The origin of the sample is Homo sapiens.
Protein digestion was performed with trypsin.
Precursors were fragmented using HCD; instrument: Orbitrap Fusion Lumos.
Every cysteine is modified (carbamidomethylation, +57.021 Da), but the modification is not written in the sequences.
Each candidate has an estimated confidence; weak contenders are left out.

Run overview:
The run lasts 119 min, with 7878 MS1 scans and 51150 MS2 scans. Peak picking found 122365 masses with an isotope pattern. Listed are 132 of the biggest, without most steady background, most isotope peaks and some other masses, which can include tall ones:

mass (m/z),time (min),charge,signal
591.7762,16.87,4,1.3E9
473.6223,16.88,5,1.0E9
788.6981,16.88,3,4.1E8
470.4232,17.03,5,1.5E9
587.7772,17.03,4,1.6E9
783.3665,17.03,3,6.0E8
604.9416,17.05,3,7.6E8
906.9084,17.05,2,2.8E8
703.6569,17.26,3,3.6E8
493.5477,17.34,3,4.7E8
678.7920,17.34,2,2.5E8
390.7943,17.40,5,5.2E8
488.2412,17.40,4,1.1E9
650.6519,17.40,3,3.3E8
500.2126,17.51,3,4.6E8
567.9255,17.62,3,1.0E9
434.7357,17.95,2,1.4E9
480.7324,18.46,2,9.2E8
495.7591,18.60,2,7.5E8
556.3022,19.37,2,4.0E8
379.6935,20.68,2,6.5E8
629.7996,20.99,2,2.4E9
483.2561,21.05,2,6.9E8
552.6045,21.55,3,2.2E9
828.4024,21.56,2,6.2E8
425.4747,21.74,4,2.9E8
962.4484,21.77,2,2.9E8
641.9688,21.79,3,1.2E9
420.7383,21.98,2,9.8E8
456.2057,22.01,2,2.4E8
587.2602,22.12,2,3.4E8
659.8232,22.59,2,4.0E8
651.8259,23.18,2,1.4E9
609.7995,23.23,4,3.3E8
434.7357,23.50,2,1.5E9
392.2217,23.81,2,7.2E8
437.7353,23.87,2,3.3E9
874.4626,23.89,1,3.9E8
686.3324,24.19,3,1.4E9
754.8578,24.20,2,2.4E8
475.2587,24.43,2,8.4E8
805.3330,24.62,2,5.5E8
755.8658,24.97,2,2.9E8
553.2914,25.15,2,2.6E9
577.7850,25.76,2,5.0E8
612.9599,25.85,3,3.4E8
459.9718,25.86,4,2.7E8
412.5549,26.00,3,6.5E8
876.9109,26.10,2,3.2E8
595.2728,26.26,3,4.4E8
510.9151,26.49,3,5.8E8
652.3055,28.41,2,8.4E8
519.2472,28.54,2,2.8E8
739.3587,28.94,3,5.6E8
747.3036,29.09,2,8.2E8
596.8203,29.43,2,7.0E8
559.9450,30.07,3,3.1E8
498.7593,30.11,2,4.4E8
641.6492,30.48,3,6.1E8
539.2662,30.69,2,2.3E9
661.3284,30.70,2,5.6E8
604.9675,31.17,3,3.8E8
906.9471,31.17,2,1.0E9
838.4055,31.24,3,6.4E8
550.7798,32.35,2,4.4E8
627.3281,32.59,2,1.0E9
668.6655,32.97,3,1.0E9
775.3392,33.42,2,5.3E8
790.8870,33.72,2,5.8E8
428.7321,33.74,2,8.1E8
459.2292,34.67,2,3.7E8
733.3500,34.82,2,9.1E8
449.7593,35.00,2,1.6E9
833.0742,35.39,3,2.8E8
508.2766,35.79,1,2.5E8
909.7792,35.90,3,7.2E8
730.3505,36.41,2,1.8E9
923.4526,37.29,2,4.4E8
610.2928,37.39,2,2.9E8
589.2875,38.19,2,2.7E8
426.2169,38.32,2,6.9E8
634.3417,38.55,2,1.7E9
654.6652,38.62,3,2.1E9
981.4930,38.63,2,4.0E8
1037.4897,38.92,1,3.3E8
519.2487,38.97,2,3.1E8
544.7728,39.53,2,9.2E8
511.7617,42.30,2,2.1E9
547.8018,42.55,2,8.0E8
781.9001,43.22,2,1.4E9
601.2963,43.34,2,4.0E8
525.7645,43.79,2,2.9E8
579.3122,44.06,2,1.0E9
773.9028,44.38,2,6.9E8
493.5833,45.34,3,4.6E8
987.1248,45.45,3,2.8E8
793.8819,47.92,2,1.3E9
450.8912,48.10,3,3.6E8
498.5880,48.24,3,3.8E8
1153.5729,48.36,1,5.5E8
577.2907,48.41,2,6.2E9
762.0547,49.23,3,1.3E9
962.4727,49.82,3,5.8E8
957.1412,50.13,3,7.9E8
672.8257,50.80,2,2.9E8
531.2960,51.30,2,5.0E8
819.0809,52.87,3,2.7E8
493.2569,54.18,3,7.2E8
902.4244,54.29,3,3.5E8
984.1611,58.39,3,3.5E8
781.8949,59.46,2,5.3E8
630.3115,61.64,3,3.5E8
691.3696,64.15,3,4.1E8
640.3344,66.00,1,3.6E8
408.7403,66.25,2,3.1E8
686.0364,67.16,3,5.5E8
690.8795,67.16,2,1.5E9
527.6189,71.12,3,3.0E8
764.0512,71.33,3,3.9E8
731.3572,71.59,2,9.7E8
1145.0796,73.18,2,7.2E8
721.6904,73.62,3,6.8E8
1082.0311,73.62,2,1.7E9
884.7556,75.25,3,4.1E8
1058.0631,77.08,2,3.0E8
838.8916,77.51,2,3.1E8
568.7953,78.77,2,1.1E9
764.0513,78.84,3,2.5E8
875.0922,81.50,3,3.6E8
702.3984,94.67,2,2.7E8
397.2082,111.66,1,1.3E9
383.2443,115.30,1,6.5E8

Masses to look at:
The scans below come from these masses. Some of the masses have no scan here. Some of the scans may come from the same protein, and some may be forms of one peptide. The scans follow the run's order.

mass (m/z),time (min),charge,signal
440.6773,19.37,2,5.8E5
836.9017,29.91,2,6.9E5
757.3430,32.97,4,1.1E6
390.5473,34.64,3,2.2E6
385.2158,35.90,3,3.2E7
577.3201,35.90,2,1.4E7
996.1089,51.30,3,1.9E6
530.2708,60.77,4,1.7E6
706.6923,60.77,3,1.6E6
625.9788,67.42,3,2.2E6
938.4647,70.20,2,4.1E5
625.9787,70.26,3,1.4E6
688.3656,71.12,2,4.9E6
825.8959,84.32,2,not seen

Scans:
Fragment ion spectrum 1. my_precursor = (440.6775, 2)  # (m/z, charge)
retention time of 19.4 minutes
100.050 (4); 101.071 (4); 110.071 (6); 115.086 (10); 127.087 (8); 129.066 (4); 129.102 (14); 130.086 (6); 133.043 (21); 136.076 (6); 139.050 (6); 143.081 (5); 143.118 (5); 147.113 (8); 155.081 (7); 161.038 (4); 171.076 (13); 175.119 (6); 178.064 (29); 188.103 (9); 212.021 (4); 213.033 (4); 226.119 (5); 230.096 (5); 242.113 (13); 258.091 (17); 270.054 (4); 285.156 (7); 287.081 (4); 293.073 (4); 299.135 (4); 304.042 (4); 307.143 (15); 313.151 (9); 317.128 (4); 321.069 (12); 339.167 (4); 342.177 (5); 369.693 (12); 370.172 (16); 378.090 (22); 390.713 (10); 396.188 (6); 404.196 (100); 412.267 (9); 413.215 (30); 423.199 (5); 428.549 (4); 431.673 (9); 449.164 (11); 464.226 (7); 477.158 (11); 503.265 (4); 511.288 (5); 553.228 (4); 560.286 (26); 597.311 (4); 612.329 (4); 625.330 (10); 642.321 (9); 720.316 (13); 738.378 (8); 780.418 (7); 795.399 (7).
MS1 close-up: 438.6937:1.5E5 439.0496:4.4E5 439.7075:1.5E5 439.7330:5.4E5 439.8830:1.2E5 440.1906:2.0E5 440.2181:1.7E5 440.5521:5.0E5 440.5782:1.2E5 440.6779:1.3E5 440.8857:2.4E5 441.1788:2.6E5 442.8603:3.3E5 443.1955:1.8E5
Peptide call: CCGVPCK - confident
Assignments:
147.113: y1
307.143: y2
404.196: y3
503.265: y4
560.286: y5
720.316: y6
321.069: b2
378.090: b3
477.158: b4
129.102: y1-H2O
130.086: y1-NH3
133.043: a1
293.073: a2
449.164: a4
431.673: precursor-H2O^2+
317.128: internal-CGV

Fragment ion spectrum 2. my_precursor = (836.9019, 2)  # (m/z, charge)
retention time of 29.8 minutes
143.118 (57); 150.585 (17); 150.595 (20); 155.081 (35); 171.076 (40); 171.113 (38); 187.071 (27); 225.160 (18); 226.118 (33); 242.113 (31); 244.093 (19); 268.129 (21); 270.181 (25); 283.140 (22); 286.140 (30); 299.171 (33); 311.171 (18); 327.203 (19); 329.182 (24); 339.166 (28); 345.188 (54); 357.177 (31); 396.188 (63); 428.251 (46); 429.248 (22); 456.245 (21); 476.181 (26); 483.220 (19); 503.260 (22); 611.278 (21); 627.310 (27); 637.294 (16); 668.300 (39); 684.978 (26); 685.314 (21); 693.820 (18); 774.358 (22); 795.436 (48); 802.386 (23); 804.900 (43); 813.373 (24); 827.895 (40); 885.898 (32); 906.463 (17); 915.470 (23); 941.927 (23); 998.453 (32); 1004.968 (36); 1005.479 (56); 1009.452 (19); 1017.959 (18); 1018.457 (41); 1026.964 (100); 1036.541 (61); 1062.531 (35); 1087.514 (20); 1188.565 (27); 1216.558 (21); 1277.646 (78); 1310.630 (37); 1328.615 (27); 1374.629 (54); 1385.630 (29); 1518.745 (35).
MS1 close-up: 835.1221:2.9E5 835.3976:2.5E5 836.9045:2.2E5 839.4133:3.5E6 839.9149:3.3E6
Peptide call: GP(ox)KGETGDLGPM(ox)GVP(ox)GR - unlikely or GP(ox)KGETGDLGP(ox)MGVP(ox)GR - unlikely
These differ only in where the modification sits.
Assignments for the first candidate:
345.188: y3
802.386: y8
915.470: y9
1087.514: y11
1188.565: y12
1374.629: y14
171.076: b2
299.171: b3
1328.615: b14
1310.630: y14-CH4SO
339.166: b4-NH3
804.900: precursor-CH4SO^2+
827.895: precursor-H2O^2+

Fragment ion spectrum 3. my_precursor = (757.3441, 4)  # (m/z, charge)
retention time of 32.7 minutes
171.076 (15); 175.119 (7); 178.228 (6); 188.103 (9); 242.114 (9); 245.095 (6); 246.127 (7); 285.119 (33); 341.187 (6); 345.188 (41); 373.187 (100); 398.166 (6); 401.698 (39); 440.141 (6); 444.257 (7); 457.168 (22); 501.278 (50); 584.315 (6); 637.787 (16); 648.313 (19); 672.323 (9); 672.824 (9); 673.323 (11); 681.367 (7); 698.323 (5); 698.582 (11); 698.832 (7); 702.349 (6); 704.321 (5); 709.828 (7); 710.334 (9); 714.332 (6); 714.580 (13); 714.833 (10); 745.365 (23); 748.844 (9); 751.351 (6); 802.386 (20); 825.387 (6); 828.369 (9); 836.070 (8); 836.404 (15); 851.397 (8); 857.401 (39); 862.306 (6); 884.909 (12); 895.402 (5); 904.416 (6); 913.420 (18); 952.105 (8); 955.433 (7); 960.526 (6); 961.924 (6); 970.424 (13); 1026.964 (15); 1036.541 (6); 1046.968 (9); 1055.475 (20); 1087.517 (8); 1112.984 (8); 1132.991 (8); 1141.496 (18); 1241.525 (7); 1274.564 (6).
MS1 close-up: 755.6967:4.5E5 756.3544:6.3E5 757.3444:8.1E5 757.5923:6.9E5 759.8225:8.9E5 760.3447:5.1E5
Peptide call: GDP(ox)GNP(ox)GQDSQERGPKGETGDLGPM(ox)GVP(ox)GR - unlikely
Assignments:
175.119: y1
345.188: y3
444.257: y4
501.278: y5
648.313: y6
745.365: y7
373.187: y7^2+
802.386: y8
401.698: y8^2+
1087.517: y11
857.401: y25^3+
952.105: y28^3+
714.332: y28^4+
457.168: b5
970.424: b19^2+
1112.984: b22^2+
1141.496: b23^2+
584.315: y6-CH4SO
681.367: y7-CH4SO
341.187: y7-CH4SO^2+
440.141: b5-NH3
1132.991: b23-NH3^2+
171.076: internal-P(ox)G
245.095: internal-PM(ox)
285.119: internal-P(ox)GN
398.166: internal-P(ox)GNP(ox)
714.580: y28^4+ isotope
714.833: y28^4+ 2nd isotope

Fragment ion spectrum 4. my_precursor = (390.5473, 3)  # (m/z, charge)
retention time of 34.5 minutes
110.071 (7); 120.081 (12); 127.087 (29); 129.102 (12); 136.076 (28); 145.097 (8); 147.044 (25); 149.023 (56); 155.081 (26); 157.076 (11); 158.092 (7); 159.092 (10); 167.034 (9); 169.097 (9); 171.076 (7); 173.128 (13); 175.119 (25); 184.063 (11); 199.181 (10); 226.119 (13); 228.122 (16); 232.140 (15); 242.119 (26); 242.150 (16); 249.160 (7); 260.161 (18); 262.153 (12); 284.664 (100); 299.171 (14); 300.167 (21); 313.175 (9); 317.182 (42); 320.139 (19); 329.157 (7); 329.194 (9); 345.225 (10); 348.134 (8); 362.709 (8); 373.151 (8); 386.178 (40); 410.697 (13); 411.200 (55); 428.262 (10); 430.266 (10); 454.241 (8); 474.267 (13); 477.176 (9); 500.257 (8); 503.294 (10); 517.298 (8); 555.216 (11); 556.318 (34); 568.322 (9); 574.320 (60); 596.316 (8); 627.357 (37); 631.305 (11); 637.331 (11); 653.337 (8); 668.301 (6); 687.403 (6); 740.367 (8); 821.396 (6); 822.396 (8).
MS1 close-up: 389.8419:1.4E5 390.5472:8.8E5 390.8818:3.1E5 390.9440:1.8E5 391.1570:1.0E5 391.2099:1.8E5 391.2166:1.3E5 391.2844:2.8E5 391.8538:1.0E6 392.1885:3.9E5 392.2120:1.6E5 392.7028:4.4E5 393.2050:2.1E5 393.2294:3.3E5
Peptide call: GDRGPIGSIGP(ox)K - likely
Assignments:
260.161: y2
317.182: y3
430.266: y4
517.298: y5
574.320: y6
687.403: y7
329.157: b3
386.178: b4
242.119: b5^2+
596.316: b6
653.337: b7
740.367: b8
129.102: y1-H2O
242.150: y2-H2O
299.171: y3-H2O
568.322: a6

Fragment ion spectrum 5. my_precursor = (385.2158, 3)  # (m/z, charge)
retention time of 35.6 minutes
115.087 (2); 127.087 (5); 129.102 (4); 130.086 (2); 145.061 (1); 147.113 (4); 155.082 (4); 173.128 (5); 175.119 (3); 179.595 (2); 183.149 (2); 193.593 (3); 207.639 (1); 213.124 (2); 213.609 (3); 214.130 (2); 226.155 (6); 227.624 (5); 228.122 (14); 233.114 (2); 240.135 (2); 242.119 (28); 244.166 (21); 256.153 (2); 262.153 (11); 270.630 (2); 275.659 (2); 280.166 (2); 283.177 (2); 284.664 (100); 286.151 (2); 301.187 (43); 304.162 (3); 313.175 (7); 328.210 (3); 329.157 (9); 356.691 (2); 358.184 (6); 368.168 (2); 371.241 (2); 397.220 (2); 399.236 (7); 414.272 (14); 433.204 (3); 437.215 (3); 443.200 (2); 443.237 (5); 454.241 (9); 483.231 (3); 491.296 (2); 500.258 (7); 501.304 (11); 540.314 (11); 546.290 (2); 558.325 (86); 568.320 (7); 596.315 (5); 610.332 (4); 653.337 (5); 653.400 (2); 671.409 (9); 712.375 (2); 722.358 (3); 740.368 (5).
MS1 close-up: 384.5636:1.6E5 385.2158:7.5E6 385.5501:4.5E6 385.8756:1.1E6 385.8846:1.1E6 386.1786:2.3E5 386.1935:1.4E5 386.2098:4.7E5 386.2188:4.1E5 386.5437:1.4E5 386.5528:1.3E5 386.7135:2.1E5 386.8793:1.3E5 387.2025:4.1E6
Peptide call: GDRGPIGSIGPK - confident
Assignments:
147.113: y1
244.166: y2
301.187: y3
414.272: y4
207.639: y4^2+
501.304: y5
558.325: y6
671.409: y7
491.296: y10^2+
329.157: b3
193.593: b4^2+
483.231: b5
242.119: b5^2+
596.315: b6
653.337: b7
740.368: b8
129.102: y1-H2O
130.086: y1-NH3
226.155: y2-H2O
283.177: y3-H2O
540.314: y6-H2O
653.400: y7-H2O
368.168: b4-H2O
233.114: b5-H2O^2+
722.358: b8-H2O
145.061: a2
568.320: a6
712.375: a8
127.087: internal-GP-CO
155.082: internal-GP
214.130: internal-RG

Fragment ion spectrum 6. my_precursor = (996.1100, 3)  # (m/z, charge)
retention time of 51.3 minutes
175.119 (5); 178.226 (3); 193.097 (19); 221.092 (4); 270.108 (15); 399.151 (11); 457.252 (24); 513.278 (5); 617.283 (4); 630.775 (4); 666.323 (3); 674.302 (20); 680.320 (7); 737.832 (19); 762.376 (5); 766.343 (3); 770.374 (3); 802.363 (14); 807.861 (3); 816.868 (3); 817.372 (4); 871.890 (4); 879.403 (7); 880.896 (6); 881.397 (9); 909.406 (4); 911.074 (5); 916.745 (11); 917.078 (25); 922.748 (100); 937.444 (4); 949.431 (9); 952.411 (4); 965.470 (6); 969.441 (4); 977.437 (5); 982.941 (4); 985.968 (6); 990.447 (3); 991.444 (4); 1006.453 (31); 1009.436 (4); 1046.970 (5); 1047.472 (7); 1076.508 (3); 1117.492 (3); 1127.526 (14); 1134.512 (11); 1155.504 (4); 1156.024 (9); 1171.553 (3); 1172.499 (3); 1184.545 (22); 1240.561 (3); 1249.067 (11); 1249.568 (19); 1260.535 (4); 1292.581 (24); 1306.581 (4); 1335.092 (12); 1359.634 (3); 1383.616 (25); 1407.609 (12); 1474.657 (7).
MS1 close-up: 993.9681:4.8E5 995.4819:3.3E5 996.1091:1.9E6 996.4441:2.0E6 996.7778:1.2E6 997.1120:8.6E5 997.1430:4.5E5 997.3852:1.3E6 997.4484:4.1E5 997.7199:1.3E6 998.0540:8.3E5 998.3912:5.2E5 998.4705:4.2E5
Peptide call: GYPGDEGGPGERGPPGVN(deam)GTQGFQGCPGQR - confident
Assignments:
175.119: y1
457.252: y4
617.283: y5
674.302: y6
802.363: y7
949.431: y8
1006.453: y9
1134.512: y10
1292.581: y12
1407.609: y13
879.403: y17^2+
985.968: y19^2+
1127.526: y22^2+
1184.545: y24^2+
1249.067: y25^2+
1306.581: y26^2+
1335.092: y27^2+
1383.616: y28^2+
922.748: y28^3+
221.092: b2
1172.499: b12
1117.492: y10-NH3
1240.561: y25-NH3^2+
193.097: a2
270.108: internal-PGD
399.151: internal-PGDE
1249.568: y25^2+ isotope

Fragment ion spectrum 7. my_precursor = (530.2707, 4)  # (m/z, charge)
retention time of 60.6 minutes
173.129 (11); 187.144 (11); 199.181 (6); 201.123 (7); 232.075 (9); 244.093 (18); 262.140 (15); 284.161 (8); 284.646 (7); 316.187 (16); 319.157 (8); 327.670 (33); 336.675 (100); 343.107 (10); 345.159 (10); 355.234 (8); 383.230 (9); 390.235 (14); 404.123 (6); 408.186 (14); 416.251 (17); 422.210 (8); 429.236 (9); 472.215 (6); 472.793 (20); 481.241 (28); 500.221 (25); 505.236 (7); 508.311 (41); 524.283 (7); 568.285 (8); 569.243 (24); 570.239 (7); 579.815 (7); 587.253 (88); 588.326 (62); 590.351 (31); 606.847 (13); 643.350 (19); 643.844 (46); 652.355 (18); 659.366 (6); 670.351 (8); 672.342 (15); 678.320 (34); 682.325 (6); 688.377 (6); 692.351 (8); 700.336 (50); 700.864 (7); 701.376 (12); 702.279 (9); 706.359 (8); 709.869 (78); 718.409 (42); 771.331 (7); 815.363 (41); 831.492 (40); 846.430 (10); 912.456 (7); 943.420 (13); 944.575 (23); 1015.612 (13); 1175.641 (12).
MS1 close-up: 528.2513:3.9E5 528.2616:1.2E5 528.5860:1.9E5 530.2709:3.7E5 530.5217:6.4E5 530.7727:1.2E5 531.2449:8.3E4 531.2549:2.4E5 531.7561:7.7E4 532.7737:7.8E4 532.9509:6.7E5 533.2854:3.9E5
Peptide call: GNRGDSIDQCALIQSIKDK - confident
Assignments:
262.140: y2
390.235: y3
590.351: y5
718.409: y6
831.492: y7
416.251: y7^2+
944.575: y8
472.793: y8^2+
1015.612: y9
508.311: y9^2+
1175.641: y10
588.326: y10^2+
652.355: y11^2+
709.869: y12^2+
500.221: b5
587.253: b6
700.336: b7
815.363: b8
408.186: b8^2+
943.420: b9
472.215: b9^2+
701.376: y6-NH3
579.815: y10-NH3^2+
643.350: y11-H2O^2+
643.844: y11-NH3^2+
700.864: y12-H2O^2+
569.243: b6-H2O
682.325: b7-H2O
672.342: a7
173.129: internal-SI-CO
201.123: internal-SI
232.075: internal-CA
244.093: internal-DQ
345.159: internal-CAL
355.234: internal-LIQ
404.123: internal-DQC

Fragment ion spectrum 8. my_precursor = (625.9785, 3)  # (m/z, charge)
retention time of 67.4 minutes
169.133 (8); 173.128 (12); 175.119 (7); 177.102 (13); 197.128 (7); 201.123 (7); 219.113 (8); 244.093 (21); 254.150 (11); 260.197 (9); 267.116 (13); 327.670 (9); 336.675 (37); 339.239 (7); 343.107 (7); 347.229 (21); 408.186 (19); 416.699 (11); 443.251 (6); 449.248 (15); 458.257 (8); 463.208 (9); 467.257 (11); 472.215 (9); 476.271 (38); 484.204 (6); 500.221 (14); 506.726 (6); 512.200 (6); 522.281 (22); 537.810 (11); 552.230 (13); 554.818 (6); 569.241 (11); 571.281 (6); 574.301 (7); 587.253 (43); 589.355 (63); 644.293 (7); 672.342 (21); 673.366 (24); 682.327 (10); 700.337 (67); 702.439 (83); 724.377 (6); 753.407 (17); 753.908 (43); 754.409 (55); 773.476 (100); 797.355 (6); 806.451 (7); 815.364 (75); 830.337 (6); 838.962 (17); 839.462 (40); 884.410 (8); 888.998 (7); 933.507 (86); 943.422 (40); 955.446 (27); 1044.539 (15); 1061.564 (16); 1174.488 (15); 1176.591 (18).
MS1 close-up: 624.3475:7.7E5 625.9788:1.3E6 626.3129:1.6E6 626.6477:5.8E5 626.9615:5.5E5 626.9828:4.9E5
Relative to scan 7, this peptide measures about 242.14 Da lighter. Shared peaks include scan 7's b5, b6, b7, b8, b8^2+, b9 and b9^2+. Shifted by that mass: that scan's y6 to 476.271 (y4 here), y7 to 589.355 (y5 here), y8 to 702.439 (y6 here), y9 to 773.476 (y7 here), y10 to 933.507 (y8 here).
Peptide call: GNRGDSIDQCALIQ(deam)SIK - confident
Assignments:
260.197: y2
347.229: y3
476.271: y4
589.355: y5
702.439: y6
773.476: y7
933.507: y8
467.257: y8^2+
1061.564: y9
1176.591: y10
500.221: b5
587.253: b6
700.337: b7
815.364: b8
408.186: b8^2+
943.422: b9
472.215: b9^2+
552.230: b10^2+
1174.488: b11
644.293: b12^2+
458.257: y4-H2O
1044.539: y9-NH3
522.281: y9-H2O^2+
569.241: b6-H2O
682.327: b7-H2O
797.355: b8-H2O
463.208: b9-H2O^2+
672.342: a7
173.128: internal-SI-CO
201.123: internal-SI
244.093: internal-DQ
443.251: internal-LIQ(deam)S

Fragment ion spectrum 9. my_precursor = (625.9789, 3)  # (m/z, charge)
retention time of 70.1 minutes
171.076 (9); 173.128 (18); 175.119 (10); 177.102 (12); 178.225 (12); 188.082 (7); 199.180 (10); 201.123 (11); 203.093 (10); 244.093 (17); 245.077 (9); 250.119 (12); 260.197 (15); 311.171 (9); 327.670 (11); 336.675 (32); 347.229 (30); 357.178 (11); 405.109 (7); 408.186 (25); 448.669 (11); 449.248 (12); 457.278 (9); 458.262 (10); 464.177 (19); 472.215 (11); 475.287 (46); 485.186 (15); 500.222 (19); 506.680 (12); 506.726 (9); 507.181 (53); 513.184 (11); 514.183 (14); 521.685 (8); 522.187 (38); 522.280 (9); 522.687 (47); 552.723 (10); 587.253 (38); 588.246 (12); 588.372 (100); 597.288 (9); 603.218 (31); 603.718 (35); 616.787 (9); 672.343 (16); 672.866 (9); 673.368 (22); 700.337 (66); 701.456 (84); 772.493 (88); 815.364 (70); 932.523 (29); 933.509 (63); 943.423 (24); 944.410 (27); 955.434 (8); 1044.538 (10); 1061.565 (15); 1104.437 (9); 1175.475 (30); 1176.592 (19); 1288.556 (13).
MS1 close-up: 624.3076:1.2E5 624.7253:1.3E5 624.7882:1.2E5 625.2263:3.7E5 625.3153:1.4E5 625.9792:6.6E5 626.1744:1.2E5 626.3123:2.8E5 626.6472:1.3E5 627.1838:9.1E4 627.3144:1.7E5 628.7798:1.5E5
Same precursor as scan 8, but 3 min later. A modification may sit on another residue here, which would move the fragments between the two sites. The peaks in common include scan 8's b6, b7, b8, b8^2+, y2, y3, y9 and y10.
Peptide call: GNRGDSIDQ(deam)CALIQSIK - confident
Assignments:
260.197: y2
347.229: y3
475.287: y4
588.372: y5
701.456: y6
772.493: y7
932.523: y8
1061.565: y9
1176.592: y10
500.222: b5
587.253: b6
700.337: b7
815.364: b8
408.186: b8^2+
944.410: b9
1104.437: b10
552.723: b10^2+
1175.475: b11
588.246: b11^2+
1288.556: b12
457.278: y4-H2O
458.262: y4-NH3
1044.538: y9-NH3
522.280: y9-H2O^2+
672.343: a7
173.128: internal-SI-CO
201.123: internal-SI
245.077: internal-DQ(deam)
405.109: internal-DQ(deam)C

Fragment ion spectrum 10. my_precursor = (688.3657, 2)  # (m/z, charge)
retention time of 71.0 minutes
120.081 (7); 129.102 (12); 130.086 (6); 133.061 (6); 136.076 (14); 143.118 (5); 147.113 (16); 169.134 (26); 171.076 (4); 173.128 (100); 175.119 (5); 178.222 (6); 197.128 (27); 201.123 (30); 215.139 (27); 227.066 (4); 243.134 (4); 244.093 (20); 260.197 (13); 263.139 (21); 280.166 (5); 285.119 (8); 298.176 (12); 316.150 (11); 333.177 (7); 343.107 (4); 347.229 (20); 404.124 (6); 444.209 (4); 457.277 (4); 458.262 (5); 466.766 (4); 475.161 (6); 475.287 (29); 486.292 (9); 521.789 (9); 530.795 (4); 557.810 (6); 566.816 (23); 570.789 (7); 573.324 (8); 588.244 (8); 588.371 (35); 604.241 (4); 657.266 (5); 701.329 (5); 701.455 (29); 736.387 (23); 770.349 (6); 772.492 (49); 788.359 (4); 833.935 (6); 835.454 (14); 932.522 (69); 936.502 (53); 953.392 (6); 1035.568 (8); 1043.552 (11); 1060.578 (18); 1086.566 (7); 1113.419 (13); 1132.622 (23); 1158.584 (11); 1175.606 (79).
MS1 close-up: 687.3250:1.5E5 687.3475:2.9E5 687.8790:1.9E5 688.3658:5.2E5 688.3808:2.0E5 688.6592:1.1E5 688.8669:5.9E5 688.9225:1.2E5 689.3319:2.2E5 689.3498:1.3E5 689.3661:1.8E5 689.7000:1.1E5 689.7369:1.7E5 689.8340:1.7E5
Relative to scan 9, the neutral mass is about 500.20 Da lighter. Recurring here: scan 9's y2, y3, y4, y5, y6, y7 and y8. Moved by the same mass: that scan's b9 to 444.209 (b4 here), b10 to 604.241 (b5 here), b12 to 788.359 (b7 here).
Peptide call: SIDQCALIQSIK - confident
Assignments:
147.113: y1
260.197: y2
347.229: y3
475.287: y4
588.371: y5
701.455: y6
772.492: y7
932.522: y8
466.766: y8^2+
1060.578: y9
530.795: y9^2+
1175.606: y10
201.123: b2
316.150: b3
444.209: b4
604.241: b5
788.359: b7
129.102: y1-H2O
130.086: y1-NH3
457.277: y4-H2O
458.262: y4-NH3
1043.552: y9-NH3
521.789: y9-H2O^2+
1158.584: y10-NH3
657.266: b6-H2O
770.349: b7-H2O
173.128: a2
244.093: internal-DQ
404.124: internal-DQC
475.161: internal-DQCA

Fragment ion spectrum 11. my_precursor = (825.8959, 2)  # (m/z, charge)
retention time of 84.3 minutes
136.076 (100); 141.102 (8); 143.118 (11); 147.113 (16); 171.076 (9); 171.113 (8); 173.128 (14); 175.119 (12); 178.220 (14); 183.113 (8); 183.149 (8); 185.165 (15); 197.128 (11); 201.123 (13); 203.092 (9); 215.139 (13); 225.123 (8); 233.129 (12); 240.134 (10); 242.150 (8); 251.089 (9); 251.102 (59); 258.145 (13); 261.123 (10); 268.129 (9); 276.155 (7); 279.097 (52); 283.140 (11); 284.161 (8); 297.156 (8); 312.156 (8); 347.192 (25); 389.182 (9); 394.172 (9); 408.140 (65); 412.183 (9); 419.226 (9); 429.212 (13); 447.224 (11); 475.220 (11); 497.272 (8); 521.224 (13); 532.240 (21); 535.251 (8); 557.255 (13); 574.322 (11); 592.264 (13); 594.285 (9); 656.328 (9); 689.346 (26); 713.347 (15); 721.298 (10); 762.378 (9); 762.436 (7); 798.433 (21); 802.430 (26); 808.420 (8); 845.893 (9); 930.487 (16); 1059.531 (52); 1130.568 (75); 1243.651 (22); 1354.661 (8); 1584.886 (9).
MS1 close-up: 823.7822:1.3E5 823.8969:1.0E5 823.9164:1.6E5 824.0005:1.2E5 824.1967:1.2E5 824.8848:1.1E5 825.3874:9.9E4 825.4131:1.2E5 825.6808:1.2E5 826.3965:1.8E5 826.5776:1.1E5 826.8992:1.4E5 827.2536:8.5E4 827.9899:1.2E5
Peptide call: DYELAEQLDNIAEK - confident
Assignments:
147.113: y1
276.155: y2
347.192: y3
574.322: y5
689.346: y6
802.430: y7
930.487: y8
1059.531: y9
1130.568: y10
1243.651: y11
279.097: b2
408.140: b3
521.224: b4
592.264: b5
721.298: b6
258.145: y2-H2O
251.102: a2
242.150: internal-QL
136.076: immonium Y

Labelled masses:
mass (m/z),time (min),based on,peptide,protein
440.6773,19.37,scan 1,CCGVPCK,COL6A3
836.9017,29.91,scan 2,GP(ox)KGETGDLGPM(ox)GVP(ox)GR (only a guess),"COL6A3, if the peptide is right"
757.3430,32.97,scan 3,GDP(ox)GNP(ox)GQDSQERGPKGETGDLGPM(ox)GVP(ox)GR (only a guess),"COL6A3, if the peptide is right"
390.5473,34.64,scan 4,GDRGPIGSIGP(ox)K (uncertain),"COL6A3, if the peptide is right"
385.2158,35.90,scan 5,GDRGPIGSIGPK,COL6A3
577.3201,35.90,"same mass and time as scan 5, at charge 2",GDRGPIGSIGPK,COL6A3
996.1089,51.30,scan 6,GYPGDEGGPGERGPPGVN(deam)GTQGFQGCPGQR,COL6A3
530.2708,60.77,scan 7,GNRGDSIDQCALIQSIKDK,COL6A3
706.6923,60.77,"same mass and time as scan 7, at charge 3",GNRGDSIDQCALIQSIKDK,COL6A3
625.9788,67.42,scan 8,GNRGDSIDQCALIQ(deam)SIK,COL6A3
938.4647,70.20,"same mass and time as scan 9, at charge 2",GNRGDSIDQ(deam)CALIQSIK,COL6A3
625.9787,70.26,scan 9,GNRGDSIDQ(deam)CALIQSIK,COL6A3
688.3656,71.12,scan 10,SIDQCALIQSIK,COL6A3
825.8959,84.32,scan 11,DYELAEQLDNIAEK,COL6A3

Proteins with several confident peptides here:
- Scans 1, 5, 6, 7, 8, 9, 10 and 11: 7 peptides of Collagen alpha-3(VI) chain (COL6A3, P12111). These scans cover residues 2014-2027, 2029-2035, 2041-2052, 2062-2091 and 2368-2386 of its 3177 residues. Scans 2, 3 and 4 may belong here too.